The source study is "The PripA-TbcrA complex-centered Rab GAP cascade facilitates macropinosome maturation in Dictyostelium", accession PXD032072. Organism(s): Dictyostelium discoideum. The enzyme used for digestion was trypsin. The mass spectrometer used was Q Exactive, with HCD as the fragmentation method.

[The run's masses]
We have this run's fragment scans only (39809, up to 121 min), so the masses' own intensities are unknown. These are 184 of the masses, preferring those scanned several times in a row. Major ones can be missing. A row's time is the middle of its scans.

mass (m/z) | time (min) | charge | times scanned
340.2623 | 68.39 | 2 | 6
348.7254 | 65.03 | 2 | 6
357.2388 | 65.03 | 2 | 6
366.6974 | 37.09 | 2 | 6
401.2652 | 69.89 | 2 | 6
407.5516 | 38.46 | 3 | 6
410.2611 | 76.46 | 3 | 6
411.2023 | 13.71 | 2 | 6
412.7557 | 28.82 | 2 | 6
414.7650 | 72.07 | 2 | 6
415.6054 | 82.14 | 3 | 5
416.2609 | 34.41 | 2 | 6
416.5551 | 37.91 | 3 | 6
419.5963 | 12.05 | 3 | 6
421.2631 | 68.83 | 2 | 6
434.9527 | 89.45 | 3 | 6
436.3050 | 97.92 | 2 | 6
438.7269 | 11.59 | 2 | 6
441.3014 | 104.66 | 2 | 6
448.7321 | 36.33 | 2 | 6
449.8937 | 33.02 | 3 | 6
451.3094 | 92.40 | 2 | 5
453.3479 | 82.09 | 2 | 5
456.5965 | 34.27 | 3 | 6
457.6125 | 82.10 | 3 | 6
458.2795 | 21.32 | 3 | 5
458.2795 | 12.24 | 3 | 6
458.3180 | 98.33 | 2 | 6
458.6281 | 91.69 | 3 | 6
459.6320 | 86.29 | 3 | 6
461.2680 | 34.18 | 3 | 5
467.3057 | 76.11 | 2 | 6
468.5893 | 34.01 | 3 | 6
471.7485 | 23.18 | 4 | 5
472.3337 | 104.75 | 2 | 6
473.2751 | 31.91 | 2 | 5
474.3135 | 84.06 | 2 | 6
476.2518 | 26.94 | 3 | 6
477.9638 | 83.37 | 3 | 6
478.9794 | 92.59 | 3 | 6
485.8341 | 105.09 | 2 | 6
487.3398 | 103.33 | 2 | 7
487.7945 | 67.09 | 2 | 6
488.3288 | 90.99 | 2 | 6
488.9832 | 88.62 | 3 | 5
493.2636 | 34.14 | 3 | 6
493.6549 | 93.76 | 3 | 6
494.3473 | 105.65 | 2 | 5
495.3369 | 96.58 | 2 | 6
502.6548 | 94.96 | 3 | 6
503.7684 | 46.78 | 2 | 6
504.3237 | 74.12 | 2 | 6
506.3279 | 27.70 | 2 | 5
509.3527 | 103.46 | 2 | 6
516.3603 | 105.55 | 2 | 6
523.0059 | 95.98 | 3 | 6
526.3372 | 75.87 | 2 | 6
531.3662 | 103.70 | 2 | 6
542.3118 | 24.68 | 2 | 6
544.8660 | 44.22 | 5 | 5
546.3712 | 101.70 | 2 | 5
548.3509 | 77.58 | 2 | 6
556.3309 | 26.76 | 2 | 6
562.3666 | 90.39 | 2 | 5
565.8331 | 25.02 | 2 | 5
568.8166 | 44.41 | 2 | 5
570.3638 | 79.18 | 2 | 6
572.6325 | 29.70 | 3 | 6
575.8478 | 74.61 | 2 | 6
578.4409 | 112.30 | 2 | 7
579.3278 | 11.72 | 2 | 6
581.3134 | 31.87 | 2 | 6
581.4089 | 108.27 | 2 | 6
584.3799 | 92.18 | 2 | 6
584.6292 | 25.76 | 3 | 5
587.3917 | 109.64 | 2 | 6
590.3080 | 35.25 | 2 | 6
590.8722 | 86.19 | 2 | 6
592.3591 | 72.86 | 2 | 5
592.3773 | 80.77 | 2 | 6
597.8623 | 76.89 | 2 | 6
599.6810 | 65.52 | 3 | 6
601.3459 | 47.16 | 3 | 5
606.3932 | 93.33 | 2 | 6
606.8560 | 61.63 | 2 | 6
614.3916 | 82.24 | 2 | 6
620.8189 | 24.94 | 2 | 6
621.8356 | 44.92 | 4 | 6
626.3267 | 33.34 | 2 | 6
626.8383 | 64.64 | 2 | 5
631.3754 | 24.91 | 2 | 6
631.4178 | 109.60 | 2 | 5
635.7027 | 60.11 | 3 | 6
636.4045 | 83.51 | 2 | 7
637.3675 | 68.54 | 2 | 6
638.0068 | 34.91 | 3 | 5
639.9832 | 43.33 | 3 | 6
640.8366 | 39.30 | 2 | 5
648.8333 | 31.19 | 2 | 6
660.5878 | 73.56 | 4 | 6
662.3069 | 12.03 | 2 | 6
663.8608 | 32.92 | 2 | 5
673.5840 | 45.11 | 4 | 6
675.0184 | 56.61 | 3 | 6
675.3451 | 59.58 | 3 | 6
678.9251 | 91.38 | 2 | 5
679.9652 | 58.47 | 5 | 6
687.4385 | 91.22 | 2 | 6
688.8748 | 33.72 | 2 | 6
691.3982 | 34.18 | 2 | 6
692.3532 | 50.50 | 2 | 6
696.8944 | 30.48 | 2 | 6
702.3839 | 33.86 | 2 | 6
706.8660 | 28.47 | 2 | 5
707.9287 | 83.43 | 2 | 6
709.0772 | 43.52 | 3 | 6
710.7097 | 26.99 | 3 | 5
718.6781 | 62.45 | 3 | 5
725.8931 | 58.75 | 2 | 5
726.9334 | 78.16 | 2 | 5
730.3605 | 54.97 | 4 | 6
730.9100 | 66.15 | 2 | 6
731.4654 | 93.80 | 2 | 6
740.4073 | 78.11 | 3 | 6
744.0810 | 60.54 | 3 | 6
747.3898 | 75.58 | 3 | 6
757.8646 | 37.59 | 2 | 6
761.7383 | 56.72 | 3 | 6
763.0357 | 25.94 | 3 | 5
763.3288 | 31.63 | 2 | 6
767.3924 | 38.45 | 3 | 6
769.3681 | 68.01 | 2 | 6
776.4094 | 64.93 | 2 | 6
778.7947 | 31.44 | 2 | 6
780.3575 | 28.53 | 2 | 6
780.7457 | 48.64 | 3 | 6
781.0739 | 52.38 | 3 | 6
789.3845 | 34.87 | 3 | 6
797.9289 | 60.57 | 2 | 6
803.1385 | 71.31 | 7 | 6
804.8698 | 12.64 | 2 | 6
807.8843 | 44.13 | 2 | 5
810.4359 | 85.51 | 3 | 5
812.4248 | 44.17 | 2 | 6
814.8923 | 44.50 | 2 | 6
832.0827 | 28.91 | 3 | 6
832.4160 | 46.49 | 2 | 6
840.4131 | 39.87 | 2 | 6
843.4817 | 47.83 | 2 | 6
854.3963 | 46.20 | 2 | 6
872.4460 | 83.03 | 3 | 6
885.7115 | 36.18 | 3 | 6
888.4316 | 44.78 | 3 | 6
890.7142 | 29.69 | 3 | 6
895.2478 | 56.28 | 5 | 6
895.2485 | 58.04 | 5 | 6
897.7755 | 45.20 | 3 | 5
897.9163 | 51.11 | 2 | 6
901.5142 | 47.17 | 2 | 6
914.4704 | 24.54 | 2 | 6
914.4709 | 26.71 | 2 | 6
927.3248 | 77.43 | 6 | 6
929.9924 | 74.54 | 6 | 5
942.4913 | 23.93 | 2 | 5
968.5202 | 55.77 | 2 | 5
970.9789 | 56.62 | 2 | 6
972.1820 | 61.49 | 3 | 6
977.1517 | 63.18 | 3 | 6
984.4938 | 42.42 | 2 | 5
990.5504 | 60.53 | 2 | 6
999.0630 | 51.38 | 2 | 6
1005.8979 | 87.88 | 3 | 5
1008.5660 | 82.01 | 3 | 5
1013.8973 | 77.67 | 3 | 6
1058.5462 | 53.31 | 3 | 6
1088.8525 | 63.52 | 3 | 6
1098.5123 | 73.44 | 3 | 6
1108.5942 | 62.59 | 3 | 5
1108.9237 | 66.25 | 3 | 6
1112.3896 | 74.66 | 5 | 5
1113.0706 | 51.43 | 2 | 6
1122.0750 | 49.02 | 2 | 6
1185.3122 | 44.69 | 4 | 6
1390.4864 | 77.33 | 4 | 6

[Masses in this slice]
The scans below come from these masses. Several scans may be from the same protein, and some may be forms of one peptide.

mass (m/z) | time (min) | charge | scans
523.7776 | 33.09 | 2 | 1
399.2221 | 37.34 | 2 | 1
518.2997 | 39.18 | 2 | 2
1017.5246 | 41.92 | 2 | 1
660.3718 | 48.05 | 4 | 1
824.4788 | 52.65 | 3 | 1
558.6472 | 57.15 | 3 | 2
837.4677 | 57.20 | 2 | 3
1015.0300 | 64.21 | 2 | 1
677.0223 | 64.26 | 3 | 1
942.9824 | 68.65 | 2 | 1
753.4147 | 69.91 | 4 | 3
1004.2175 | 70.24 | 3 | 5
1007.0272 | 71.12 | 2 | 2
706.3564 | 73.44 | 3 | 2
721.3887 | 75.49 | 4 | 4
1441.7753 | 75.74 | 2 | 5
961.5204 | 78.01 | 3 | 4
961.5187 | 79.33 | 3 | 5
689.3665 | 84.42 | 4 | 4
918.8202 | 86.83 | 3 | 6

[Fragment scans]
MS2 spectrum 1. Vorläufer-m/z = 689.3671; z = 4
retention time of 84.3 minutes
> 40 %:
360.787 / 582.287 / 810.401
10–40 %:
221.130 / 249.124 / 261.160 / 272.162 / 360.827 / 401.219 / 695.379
Peak labels:
- y7, 810.401
- y5, 582.287
- y6, 695.379
- int. TF-CO, 221.130
- b4-H2O, 401.219
- int. TF, 249.124
- int. FI, 261.160
- b3, 272.162
Leading candidate: GITFIVQALEENSTLQSIDLSSNFK - 60%
Source protein: Leucine-rich repeat-containing protein (DDB_G0293920, Q54B43), if the peptide is right

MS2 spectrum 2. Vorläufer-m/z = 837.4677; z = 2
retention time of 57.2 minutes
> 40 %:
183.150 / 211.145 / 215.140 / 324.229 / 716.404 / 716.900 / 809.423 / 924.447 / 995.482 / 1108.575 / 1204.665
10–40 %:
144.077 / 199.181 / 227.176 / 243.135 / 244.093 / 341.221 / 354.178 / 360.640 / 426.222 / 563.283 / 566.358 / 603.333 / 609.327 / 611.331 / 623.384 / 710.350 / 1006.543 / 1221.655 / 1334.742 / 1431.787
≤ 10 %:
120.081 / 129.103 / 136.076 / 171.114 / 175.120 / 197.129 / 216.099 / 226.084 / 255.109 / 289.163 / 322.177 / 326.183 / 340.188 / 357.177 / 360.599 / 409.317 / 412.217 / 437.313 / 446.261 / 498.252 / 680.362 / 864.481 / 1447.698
Peak labels:
- y8, 995.482
- y12^2 isotope, 716.900
- y9, 1108.575
- int. IP, 211.145
- int. IPL, 324.229
- int. IP-CO, 183.150
- y12^2, 716.404
- a2, 215.140
- y6, 809.423
- y7, 924.447
- y10, 1221.655
- y4, 563.283
- y10^2, 611.331
- y5, 710.350
- y3, 426.222
- y12, 1431.787
- y11, 1334.742
- b2, 243.135
- b5, 566.358
- b3, 340.188
- y2, 289.163
- b3-H2O, 322.177
- int. IPLL, 437.313
- y1, 175.120
- Imm-F, 120.081
- y8^2, 498.252
Leading candidate: EIPLLLADVFHHNR - 99%
Source protein: Leucine-rich repeat-containing protein (DDB_G0293920, Q54B43)
Probable co-eluting peptide: IINEPTAAAIAYGLEK [z=2] - b2 227.176, b3 341.221, y4 446.261, y5 609.327, y6 680.362, y8 864.481, y12 1204.665

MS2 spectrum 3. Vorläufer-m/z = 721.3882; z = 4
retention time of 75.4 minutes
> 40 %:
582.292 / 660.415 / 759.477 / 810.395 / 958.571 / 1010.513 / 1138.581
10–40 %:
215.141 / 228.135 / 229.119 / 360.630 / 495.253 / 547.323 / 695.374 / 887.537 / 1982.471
Peak labels:
- y7, 810.395
- b6, 660.415
- b7, 759.477
- b9, 958.571
- y9, 1010.513
- y5, 582.292
- y10, 1138.581
- b5, 547.323
- y6, 695.374
- b8, 887.537
- int. ID, 229.119
- y4, 495.253
- int. VQ, 228.135
- int. IT, 215.141
Leading candidate: KGITFIVQALEENSTLQSIDLSSNFK - 90%
Source protein: Leucine-rich repeat-containing protein (DDB_G0293920, Q54B43)

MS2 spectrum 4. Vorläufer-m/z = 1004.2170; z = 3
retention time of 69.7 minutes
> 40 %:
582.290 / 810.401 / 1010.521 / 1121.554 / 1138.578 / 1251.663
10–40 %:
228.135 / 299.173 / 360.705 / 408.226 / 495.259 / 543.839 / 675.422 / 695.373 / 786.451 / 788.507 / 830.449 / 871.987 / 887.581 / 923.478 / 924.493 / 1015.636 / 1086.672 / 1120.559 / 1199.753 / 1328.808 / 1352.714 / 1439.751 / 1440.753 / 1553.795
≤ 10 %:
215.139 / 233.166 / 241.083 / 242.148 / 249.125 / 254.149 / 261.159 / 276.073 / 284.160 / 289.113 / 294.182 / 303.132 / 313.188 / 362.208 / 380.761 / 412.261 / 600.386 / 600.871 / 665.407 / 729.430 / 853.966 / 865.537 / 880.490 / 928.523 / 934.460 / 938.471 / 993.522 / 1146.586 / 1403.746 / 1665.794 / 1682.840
Against scan 3, this peptide measures about 128.11 Da heavier. Shared peaks include that scan's y4, y5, y6, y7, y9 and y10. Moved by the same mass: that scan's b5 to 675.422 (b6 here), b6 to 788.507 (b7 here), b7 to 887.581 (b8 here), b8 to 1015.636 (b9 here), b9 to 1086.672 (b10 here).
Peak labels:
- y9, 1010.521
- y7, 810.401
- y10, 1138.578
- y5, 582.290
- y11, 1251.663
- y10-NH3, 1121.554
- y6, 695.373
- y8, 923.478
- b7, 788.507
- b8, 887.581
- y4, 495.259
- b10, 1086.672
- y12, 1352.714
- b9, 1015.636
- y13 isotope, 1440.753
- y13, 1439.751
- y14, 1553.795
- y3, 408.226
- int. VQ, 228.135
- int. VQA, 299.173
- b10^2, 543.839
- b16-NH3^2, 871.987
- b11, 1199.753
- b12, 1328.808
- b14^2, 786.451
- b6, 675.422
- y10-H2O, 1120.559
- y2, 294.182
- y15, 1682.840
- y15-NH3, 1665.794
- int. TF, 249.125
- b17-NH3^2, 928.523
- b16^2, 880.490
- b13^2, 729.430
- int. ITF, 362.208
- int. QAL, 313.188
- int. NST, 303.132
- b11^2, 600.386
- int. IVQA, 412.261
- int. SSN, 289.113
- int. IT, 215.139
Leading candidate: KKGITFIVQALEENSTLQSIDLSSNFK - 99%
Source protein: Leucine-rich repeat-containing protein (DDB_G0293920, Q54B43)

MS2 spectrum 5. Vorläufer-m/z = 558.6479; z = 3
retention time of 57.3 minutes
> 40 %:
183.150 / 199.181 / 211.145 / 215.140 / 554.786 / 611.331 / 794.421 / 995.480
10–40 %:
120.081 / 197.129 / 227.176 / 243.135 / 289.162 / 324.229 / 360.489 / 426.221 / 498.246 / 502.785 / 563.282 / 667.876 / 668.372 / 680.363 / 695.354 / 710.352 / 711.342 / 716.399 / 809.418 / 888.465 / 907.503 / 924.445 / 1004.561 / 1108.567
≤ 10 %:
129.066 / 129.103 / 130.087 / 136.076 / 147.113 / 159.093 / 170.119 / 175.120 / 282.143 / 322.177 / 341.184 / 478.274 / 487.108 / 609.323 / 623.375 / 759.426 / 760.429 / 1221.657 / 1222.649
The same neutral mass as scan 2, in a different charge state and at about the same time. Shared peaks include scan 2's y6, y7, y8, y8^2, y9, y10, y10^2 and y12^2.
Peak labels:
- int. IP-CO, 183.150
- int. IP, 211.145
- a2, 215.140
- int. LL-CO, 199.181
- y9^2, 554.786
- y8, 995.480
- y10^2, 611.331
- y5, 710.352
- int. LL, 227.176
- y3, 426.221
- y4, 563.282
- int. IPL, 324.229
- y8^2, 498.246
- y6, 809.418
- y9, 1108.567
- y7, 924.445
- y2, 289.162
- Imm-F, 120.081
- y12^2, 716.399
- y11^2, 667.876
- b2, 243.135
- int. PLLLAD, 623.375
- y1, 175.120
- y4^2, 282.143
- y10, 1221.657
- b3-H2O, 322.177
Leading candidate: EIPLLLADVFHHNR - 99%
Source protein: Leucine-rich repeat-containing protein (DDB_G0293920, Q54B43)

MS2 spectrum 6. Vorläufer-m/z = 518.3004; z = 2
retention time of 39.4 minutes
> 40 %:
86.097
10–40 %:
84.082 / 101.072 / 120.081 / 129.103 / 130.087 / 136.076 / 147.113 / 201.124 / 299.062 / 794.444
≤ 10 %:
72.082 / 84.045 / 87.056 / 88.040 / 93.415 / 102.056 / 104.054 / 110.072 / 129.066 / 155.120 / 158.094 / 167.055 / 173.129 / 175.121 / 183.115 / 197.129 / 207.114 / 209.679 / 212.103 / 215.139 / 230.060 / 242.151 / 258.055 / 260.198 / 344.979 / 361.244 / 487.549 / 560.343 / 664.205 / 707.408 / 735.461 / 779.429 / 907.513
Peak labels:
- Imm-L/I, 86.097
- int. LS, 201.124
- y1-H2O, 129.103
- y7, 794.444
- Imm-F, 120.081
- y1-NH3, 130.087
- Imm-K-NH3, 84.082
- y1, 147.113
- a2, 101.072
- y2, 260.198
- Imm-Q-NH3, 84.045
- y5, 560.343
- b2, 129.066
- int. TI-H2O, 197.129
- y6, 707.408
- int. LS-CO, 173.129
- b3, 242.151
- y3, 361.244
- int. TI, 215.139
- int. LS-H2O, 183.115
Leading candidate: GALSFAQTIK - 99%
Source protein: Leucine-rich repeat-containing protein (DDB_G0293920, Q54B43)

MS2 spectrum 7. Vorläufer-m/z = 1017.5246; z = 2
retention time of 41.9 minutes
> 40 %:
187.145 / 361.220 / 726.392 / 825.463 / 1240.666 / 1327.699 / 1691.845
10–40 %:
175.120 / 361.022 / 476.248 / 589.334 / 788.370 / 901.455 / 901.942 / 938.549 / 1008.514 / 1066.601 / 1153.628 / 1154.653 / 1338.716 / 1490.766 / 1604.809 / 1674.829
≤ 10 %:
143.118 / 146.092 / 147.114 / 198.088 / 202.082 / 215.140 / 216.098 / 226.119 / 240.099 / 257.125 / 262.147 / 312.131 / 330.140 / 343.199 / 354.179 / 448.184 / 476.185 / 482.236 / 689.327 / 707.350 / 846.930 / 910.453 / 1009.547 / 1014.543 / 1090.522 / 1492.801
Peak labels:
- y13, 1327.699
- y6, 726.392
- y7, 825.463
- y12, 1240.666
- a2, 187.145
- y3, 361.220
- y16, 1691.845
- y14, 1490.766
- y10, 1066.601
- y17-H2O^2, 901.455
- y5, 589.334
- y4, 476.248
- y11, 1153.628
- y15, 1604.809
- y16-NH3, 1674.829
- precursor-H2O^2, 1008.514
- y17-NH3^2, 901.942
- y1, 175.120
- y8, 938.549
- b3, 343.199
- y17^2, 910.453
- int. QS, 216.098
- b6-H2O, 689.327
- b2, 215.140
- int. SN, 202.082
- int. QSN-H2O, 312.131
- int. QS-H2O, 198.088
- int. QSN, 330.140
Leading candidate: TLQSNYSSSGAIVHLDVSR - 99%
Source protein: Leucine-rich repeat-containing protein (DDB_G0293920, Q54B43)

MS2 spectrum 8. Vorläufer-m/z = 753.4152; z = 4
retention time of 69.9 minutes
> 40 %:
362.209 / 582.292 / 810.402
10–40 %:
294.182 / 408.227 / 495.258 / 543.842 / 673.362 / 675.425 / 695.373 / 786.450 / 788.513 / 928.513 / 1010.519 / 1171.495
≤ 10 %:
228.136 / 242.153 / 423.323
Same neutral mass as scan 4, in a different charge state and at about the same time. Shared peaks include scan 4's b14^2, y2, y3, y4, y5, y6, y7 and y9.
Peak labels:
- y7, 810.402
- int. ITF, 362.209
- y5, 582.292
- y9, 1010.519
- b14^2, 786.450
- b10^2, 543.842
- y6, 695.373
- b7, 788.513
- y4, 495.258
- b17-NH3^2, 928.513
- y2, 294.182
- b6, 675.425
- y3, 408.227
- int. LQ, 242.153
- int. VQ, 228.136
Leading candidate: KKGITFIVQALEENSTLQSIDLSSNFK - 90%
Source protein: Leucine-rich repeat-containing protein (DDB_G0293920, Q54B43)

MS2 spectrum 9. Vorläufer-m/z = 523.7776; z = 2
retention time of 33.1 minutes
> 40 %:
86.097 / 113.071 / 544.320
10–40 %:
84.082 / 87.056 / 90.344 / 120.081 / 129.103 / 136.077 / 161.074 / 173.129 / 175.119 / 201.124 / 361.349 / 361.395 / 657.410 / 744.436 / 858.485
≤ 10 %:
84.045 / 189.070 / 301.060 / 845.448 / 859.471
Peak labels:
- Imm-L/I, 86.097
- y5, 544.320
- int. SL-CO, 173.129
- y1, 175.119
- Imm-N, 87.056
- a2, 161.074
- y8, 858.485
- int. SL, 201.124
- y6, 657.410
- y7, 744.436
- b2, 189.070
Leading candidate: GMNSLANAIR - 99%
Source protein: Leucine-rich repeat-containing protein (DDB_G0293920, Q54B43)

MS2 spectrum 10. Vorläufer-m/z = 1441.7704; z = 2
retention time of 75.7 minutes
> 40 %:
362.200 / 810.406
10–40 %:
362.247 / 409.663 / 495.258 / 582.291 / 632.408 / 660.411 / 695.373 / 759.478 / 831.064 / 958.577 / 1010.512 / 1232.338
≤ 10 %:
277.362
The same neutral mass as scan 3, in a different charge state and at about the same time. The peaks in common include that scan's b6, b7, b9, y4, y5, y6, y7 and y9.
Peak labels:
- y7, 810.406
- b7, 759.478
- b6, 660.411
- y6, 695.373
- y9, 1010.512
- y5, 582.291
- b9, 958.577
- y4, 495.258
Leading candidate: KGITFIVQALEENSTLQSIDLSSNFK - 90%
Source protein: Leucine-rich repeat-containing protein (DDB_G0293920, Q54B43)

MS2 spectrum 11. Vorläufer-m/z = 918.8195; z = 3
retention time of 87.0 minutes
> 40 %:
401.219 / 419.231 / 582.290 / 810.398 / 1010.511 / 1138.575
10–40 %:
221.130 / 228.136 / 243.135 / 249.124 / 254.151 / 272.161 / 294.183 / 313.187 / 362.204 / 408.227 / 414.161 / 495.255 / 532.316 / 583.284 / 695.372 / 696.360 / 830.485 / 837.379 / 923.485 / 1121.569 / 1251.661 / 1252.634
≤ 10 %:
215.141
Compared with scan 3, this peptide measures about 128.09 Da lighter. The peaks in common include scan 3's y4, y5, y6, y7, y9 and y10. Shifted by that mass: that scan's b5 to 419.231 (b4 here), b6 to 532.316 (b5 here), b9 to 830.485 (b8 here).
Peak labels:
- y9, 1010.511
- y7, 810.398
- y5, 582.290
- b4-H2O, 401.219
- y10, 1138.575
- b4, 419.231
- y10-NH3, 1121.569
- b5, 532.316
- y6, 695.372
- y11, 1251.661
- b3-H2O, 254.151
- y2, 294.183
- y8, 923.485
- b8, 830.485
- int. TF, 249.124
- y3, 408.227
- y4, 495.255
- int. VQ, 228.136
- int. TF-CO, 221.130
- int. LE, 243.135
- b3, 272.161
- int. QAL, 313.187
- int. IT, 215.141
Leading candidate: GITFIVQALEENSTLQSIDLSSNFK - 99%
Source protein: Leucine-rich repeat-containing protein (DDB_G0293920, Q54B43)

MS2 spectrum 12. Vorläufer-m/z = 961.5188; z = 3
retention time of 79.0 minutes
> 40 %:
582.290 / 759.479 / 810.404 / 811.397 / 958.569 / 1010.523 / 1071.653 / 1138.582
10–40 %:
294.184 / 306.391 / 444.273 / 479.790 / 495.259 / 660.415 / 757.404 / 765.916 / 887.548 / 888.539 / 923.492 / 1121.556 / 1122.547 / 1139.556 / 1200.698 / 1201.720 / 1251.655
Same neutral mass as scan 10, at another charge, but 3 min later. Shared peaks include that scan's b6, b7, b9, y4, y5, y7 and y9.
Peak labels:
- y7, 810.404
- y9, 1010.523
- b9, 958.569
- b7, 759.479
- y10, 1138.582
- b10, 1071.653
- y5, 582.290
- y8, 923.492
- b8, 887.548
- b6, 660.415
- b11, 1200.698
- y10-NH3, 1121.556
- b14^2, 765.916
- y11, 1251.655
- b9^2, 479.790
- b14-NH3^2, 757.404
- y4, 495.259
- b8^2, 444.273
- y2, 294.184
Leading candidate: KGITFIVQALEENSTLQSIDLSSNFK - 99%
Source protein: Leucine-rich repeat-containing protein (DDB_G0293920, Q54B43)

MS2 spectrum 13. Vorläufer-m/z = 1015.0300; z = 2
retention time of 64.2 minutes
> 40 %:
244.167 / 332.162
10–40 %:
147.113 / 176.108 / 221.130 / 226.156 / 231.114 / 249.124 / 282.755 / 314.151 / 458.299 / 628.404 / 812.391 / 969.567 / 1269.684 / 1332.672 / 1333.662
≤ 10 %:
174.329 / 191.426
Peak labels:
- y2, 244.167
- b3-H2O, 332.162
- b2-H2O, 231.114
- a2, 221.130
- y6, 628.404
- y2-H2O, 226.156
- b2, 249.124
- y10, 969.567
- y13, 1332.672
- b7, 812.391
- y1, 147.113
- y4, 458.299
Leading candidate: FTTFSIDM[Oxidation]TGGNIGITIPK - 90%
Source protein: Leucine-rich repeat-containing protein (DDB_G0293920, Q54B43)

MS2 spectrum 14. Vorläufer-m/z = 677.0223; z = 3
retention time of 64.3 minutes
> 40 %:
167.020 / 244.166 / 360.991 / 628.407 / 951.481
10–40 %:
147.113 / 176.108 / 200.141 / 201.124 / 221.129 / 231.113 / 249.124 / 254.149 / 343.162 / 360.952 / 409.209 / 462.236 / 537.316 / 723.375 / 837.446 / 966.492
The same neutral mass as scan 13, in a different charge state and at about the same time. Shared peaks include that scan's b2, y1, y2 and y6.
Peak labels:
- y2, 244.166
- y6, 628.407
- a2, 221.129
- y1, 147.113
- b2, 249.124
- b2-H2O, 231.113
Leading candidate: FTTFSIDM[Oxidation]TGGNIGITIPK - 90%
Source protein: Leucine-rich repeat-containing protein (DDB_G0293920, Q54B43)

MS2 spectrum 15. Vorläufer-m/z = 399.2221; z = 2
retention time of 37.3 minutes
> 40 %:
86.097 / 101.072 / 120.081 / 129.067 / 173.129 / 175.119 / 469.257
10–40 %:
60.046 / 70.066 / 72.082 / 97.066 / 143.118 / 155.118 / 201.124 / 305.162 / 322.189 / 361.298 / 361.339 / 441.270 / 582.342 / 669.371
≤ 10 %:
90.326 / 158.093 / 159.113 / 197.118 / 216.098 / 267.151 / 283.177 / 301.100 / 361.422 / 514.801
Peak labels:
- a2, 101.072
- y3, 469.257
- int. SI-CO, 173.129
- Imm-L/I, 86.097
- Imm-F, 120.081
- b2, 129.067
- y1, 175.119
- y5, 669.371
- y4, 582.342
- int. SI, 201.124
- y2-NH3, 305.162
- Imm-S, 60.046
- y2, 322.189
- y1-NH3, 158.093
- b3, 216.098
Leading candidate: GASIFFR - 99%
Source protein: Leucine-rich repeat-containing protein (DDB_G0293920, Q54B43)

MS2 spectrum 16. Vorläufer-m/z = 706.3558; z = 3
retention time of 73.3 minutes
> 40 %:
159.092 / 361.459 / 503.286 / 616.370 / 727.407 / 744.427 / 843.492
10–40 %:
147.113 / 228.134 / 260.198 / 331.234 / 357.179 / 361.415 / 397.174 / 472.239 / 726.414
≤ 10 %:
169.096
Peak labels:
- Imm-W, 159.092
- y7-NH3, 727.407
- y5, 503.286
- y8, 843.492
- y7, 744.427
- y6, 616.370
- b5, 472.239
- y1, 147.113
- y7-H2O, 726.414
- int. VQ, 228.134
- int. LGDA, 357.179
- y3, 331.234
- y2, 260.198
Leading candidate: VDLSGIESDDGWVQLGDALK - 90%
Source protein: Leucine-rich repeat-containing protein (DDB_G0293920, Q54B43)

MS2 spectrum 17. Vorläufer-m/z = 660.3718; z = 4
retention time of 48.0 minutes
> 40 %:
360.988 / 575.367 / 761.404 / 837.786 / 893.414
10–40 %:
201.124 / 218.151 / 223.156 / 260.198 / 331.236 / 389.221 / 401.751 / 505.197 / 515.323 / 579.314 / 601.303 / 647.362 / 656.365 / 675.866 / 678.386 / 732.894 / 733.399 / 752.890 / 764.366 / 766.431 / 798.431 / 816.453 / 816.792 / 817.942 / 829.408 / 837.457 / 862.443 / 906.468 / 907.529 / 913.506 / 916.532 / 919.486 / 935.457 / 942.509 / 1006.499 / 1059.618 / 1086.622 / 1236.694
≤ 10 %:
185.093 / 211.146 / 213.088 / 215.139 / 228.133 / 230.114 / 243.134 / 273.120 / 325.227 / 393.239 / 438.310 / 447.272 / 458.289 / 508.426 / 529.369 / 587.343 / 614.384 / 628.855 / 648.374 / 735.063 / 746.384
Peak labels:
- b5, 575.367
- y8, 907.529
- y3, 331.236
- b7^2, 401.751
- y6, 678.386
- y15^2, 862.443
- y13^2, 733.399
- y5, 579.314
- y2, 260.198
- y5-CH4SO, 515.323
- y22^3, 837.457
- y11, 1236.694
- y6-CH4SO, 614.384
- b7-NH3^2, 393.239
- b8^2, 458.289
- b11-H2O^2, 628.855
- b4, 438.310
- b4-NH3^2, 211.146
- int. PLVH, 447.272
- b10^2, 587.343
Leading candidate: KPLVHINLEETQLDTTKVTM[Oxidation]ALK - 99%
Source protein: Leucine-rich repeat-containing protein (DDB_G0293920, Q54B43)

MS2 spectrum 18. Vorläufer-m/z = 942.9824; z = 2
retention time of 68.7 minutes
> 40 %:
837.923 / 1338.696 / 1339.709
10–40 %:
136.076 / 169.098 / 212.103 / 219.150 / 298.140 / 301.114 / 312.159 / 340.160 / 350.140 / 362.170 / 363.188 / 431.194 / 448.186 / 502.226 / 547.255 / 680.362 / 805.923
Peak labels:
- y12 isotope, 1339.709
- y12, 1338.696
- y3, 363.188
- int. DNA, 301.114
- y6, 680.362
- int. PAE, 298.140
- int. FDNA, 448.186
- b5, 547.255
- b3, 362.170
- a2, 219.150
Leading candidate: VFDNAPAEFTIFAVDTK - 90%
Source protein: Gelation factor (abpC, P13466)

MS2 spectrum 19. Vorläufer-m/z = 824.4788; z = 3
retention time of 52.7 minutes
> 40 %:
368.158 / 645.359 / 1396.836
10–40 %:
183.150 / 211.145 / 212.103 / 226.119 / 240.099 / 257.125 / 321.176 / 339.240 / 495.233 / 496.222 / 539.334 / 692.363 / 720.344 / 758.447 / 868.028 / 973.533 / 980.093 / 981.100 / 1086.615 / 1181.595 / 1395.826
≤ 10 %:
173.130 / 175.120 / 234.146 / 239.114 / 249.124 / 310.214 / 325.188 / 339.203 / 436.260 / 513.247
Peak labels:
- y6, 645.359
- y13 isotope, 1396.836
- b3-NH3, 368.158
- y9, 973.533
- int. PLK, 339.240
- b2, 257.125
- b2-NH3, 240.099
- y13, 1395.826
- int. PN, 212.103
- int. QP, 226.119
- y10, 1086.615
- b4-H2O, 495.233
- b4-NH3, 496.222
- y7, 758.447
- int. PL-CO, 183.150
- int. PL, 211.145
- b6-H2O, 720.344
- y18^2, 980.093
- y3, 321.176
- b4, 513.247
- y2, 234.146
- int. PQPL, 436.260
- int. PIV, 310.214
- int. IPN, 325.188
- int. QPL, 339.203
- b2-H2O, 239.114
Leading candidate: QQQQPQPLKPIVLSQIPNISSK - 90%
Source protein: Sec1-like family protein (vps33, Q54F53)

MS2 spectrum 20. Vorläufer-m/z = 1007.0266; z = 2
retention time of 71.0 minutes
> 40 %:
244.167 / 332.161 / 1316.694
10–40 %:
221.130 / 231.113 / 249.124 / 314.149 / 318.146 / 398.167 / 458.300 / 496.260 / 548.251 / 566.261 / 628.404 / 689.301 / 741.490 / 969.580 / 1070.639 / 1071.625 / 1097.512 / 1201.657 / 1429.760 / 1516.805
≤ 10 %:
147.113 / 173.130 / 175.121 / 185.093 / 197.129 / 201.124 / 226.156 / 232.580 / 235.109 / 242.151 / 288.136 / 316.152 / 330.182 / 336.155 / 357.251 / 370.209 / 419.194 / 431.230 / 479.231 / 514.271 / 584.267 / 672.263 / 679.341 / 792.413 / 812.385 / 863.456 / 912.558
Relative to scan 14, this peptide measures about 16.01 Da lighter. The peaks in common include scan 14's b2, y1, y2 and y6.
Peak labels:
- y2, 244.167
- b3-H2O, 332.161
- y13, 1316.694
- y11, 1070.639
- a2, 221.130
- y12, 1201.657
- y10, 969.580
- b2-H2O, 231.113
- b2, 249.124
- y15, 1516.805
- y4, 458.300
- int. TFS-H2O, 318.146
- y14, 1429.760
- y7, 741.490
- b5-H2O, 566.261
- y6, 628.404
- y9, 912.558
- int. FS, 235.109
- b4-H2O, 479.231
- b5, 584.267
- int. SID, 316.152
- b7, 812.385
- y3, 357.251
- y1, 147.113
- y2-H2O, 226.156
- b6-H2O, 679.341
- int. TFS, 336.155
- int. SI, 201.124
- int. SI-CO, 173.130
Leading candidate: FTTFSIDMTGGNIGITIPK - 99%
Source protein: Leucine-rich repeat-containing protein (DDB_G0293920, Q54B43)

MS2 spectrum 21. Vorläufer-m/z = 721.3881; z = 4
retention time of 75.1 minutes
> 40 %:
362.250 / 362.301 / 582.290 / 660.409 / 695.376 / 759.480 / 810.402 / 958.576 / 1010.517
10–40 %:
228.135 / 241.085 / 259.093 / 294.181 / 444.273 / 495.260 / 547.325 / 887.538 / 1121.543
The same precursor as scan 3 and at about the same time. Shared peaks include scan 3's b7, b8, b9, y4, y5, y6, y7 and y9.
Peak labels:
- b6, 660.409
- y7, 810.402
- y9, 1010.517
- y6, 695.376
- y5, 582.290
- b9, 958.576
- b7, 759.480
- y10-NH3, 1121.543
- b8, 887.538
- b5, 547.325
- b8^2, 444.273
- y4, 495.260
- int. VQ, 228.135
- int. EE-H2O, 241.085
- y2, 294.181
- int. EE, 259.093
Leading candidate: KGITFIVQALEENSTLQSIDLSSNFK - 90%
Source protein: Leucine-rich repeat-containing protein (DDB_G0293920, Q54B43)

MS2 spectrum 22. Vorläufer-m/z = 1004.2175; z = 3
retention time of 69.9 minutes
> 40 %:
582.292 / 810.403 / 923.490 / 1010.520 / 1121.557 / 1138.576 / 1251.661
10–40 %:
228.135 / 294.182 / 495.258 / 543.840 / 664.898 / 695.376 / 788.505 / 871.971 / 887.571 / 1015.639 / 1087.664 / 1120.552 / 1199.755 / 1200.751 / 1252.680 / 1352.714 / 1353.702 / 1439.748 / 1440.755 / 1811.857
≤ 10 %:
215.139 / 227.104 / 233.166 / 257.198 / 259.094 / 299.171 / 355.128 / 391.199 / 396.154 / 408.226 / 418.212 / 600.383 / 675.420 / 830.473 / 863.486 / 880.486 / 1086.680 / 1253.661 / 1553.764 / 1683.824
Same neutral mass as scan 8, in a different charge state and at about the same time. Recurring here: scan 8's b10^2, y2, y3, y4, y5, y6, y7 and y9.
Peak labels:
- y9, 1010.520
- y10, 1138.576
- y7, 810.403
- y11, 1251.661
- y5, 582.292
- y10-NH3, 1121.557
- y8, 923.490
- y6, 695.376
- y4, 495.258
- b7, 788.505
- b8, 887.571
- y13 isotope, 1440.755
- y12, 1352.714
- y13, 1439.748
- b12^2, 664.898
- b9, 1015.639
- b16-NH3^2, 871.971
- y16, 1811.857
- int. VQ, 228.135
- b10^2, 543.840
- y2, 294.182
- b11, 1199.755
- b10, 1086.680
- y3, 408.226
- b6, 675.420
- b16^2, 880.486
- b11^2, 600.383
- y3-NH3, 391.199
- int. EE, 259.094
- int. VQA, 299.171
- b2, 257.198
- int. IT, 215.139
Leading candidate: KKGITFIVQALEENSTLQSIDLSSNFK - 99%
Source protein: Leucine-rich repeat-containing protein (DDB_G0293920, Q54B43)

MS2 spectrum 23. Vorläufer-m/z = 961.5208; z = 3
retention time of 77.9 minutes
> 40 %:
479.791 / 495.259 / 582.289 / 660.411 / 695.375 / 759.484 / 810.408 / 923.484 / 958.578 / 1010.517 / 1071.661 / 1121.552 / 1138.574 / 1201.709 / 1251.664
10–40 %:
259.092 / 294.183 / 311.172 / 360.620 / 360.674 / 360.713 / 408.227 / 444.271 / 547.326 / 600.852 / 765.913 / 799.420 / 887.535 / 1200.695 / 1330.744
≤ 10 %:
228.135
The same precursor as scan 12. The peaks in common include that scan's y2, y4, y5, y7, y8, y9, y10 and y11.
Peak labels:
- y9, 1010.517
- b9, 958.578
- y7, 810.408
- b10, 1071.661
- y10, 1138.574
- b6, 660.411
- b7, 759.484
- y10-NH3, 1121.552
- y5, 582.289
- y8, 923.484
- y4, 495.259
- y6, 695.375
- b9^2, 479.791
- y11, 1251.664
- b11, 1200.695
- y2, 294.183
- b8, 887.535
- b11^2, 600.852
- b14^2, 765.913
- b8^2, 444.271
- y3, 408.227
- b5, 547.326
- int. EE, 259.092
- int. VQ, 228.135
Leading candidate: KGITFIVQALEENSTLQSIDLSSNFK - 99%
Source protein: Leucine-rich repeat-containing protein (DDB_G0293920, Q54B43)

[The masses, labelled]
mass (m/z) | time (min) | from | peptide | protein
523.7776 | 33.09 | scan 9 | GMNSLANAIR | Leucine-rich repeat-containing protein (Q54B43)
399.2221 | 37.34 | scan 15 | GASIFFR | Leucine-rich repeat-containing protein (Q54B43)
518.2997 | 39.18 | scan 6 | GALSFAQTIK | Leucine-rich repeat-containing protein (Q54B43)
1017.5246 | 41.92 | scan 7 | TLQSNYSSSGAIVHLDVSR | Leucine-rich repeat-containing protein (Q54B43)
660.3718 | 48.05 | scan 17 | KPLVHINLEETQLDTTKVTM[Oxidation]ALK | Leucine-rich repeat-containing protein (Q54B43)
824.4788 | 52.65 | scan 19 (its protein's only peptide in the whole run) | QQQQPQPLKPIVLSQIPNISSK | vps33 (rests on one peptide)
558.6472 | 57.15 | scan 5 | EIPLLLADVFHHNR | Leucine-rich repeat-containing protein (Q54B43)
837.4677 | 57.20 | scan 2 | EIPLLLADVFHHNR | Leucine-rich repeat-containing protein (Q54B43)
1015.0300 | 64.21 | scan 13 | FTTFSIDM[Oxidation]TGGNIGITIPK | Leucine-rich repeat-containing protein (Q54B43)
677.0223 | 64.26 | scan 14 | FTTFSIDM[Oxidation]TGGNIGITIPK | Leucine-rich repeat-containing protein (Q54B43)
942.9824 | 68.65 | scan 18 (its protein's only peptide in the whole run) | VFDNAPAEFTIFAVDTK | abpC (rests on one peptide)
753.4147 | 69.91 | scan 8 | KKGITFIVQALEENSTLQSIDLSSNFK | Leucine-rich repeat-containing protein (Q54B43)
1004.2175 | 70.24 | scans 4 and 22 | KKGITFIVQALEENSTLQSIDLSSNFK | Leucine-rich repeat-containing protein (Q54B43)
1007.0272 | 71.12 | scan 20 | FTTFSIDMTGGNIGITIPK | Leucine-rich repeat-containing protein (Q54B43)
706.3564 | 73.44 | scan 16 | VDLSGIESDDGWVQLGDALK | Leucine-rich repeat-containing protein (Q54B43)
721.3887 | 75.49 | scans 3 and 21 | KGITFIVQALEENSTLQSIDLSSNFK | Leucine-rich repeat-containing protein (Q54B43)
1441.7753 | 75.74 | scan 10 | KGITFIVQALEENSTLQSIDLSSNFK | Leucine-rich repeat-containing protein (Q54B43)
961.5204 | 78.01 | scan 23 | KGITFIVQALEENSTLQSIDLSSNFK | Leucine-rich repeat-containing protein (Q54B43)
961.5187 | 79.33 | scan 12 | KGITFIVQALEENSTLQSIDLSSNFK | Leucine-rich repeat-containing protein (Q54B43)
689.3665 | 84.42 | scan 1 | GITFIVQALEENSTLQSIDLSSNFK (uncertain) | Leucine-rich repeat-containing protein (Q54B43), if the peptide is right
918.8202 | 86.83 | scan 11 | GITFIVQALEENSTLQSIDLSSNFK | Leucine-rich repeat-containing protein (Q54B43)

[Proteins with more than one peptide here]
- Scans 2, 3, 4, 5, 6, 7, 8, 9, 10, 11, 12, 13, 14, 15, 16, 17, 20, 21, 22 and 23: 11 peptides of Leucine-rich repeat-containing protein (DDB_G0293920, Q54B43). These scans cover residues 86-104, 225-238, 243-262, 283-292, 312-337, 364-386, 465-474 and 491-517 of its 861 residues. Scan 1 may belong here too.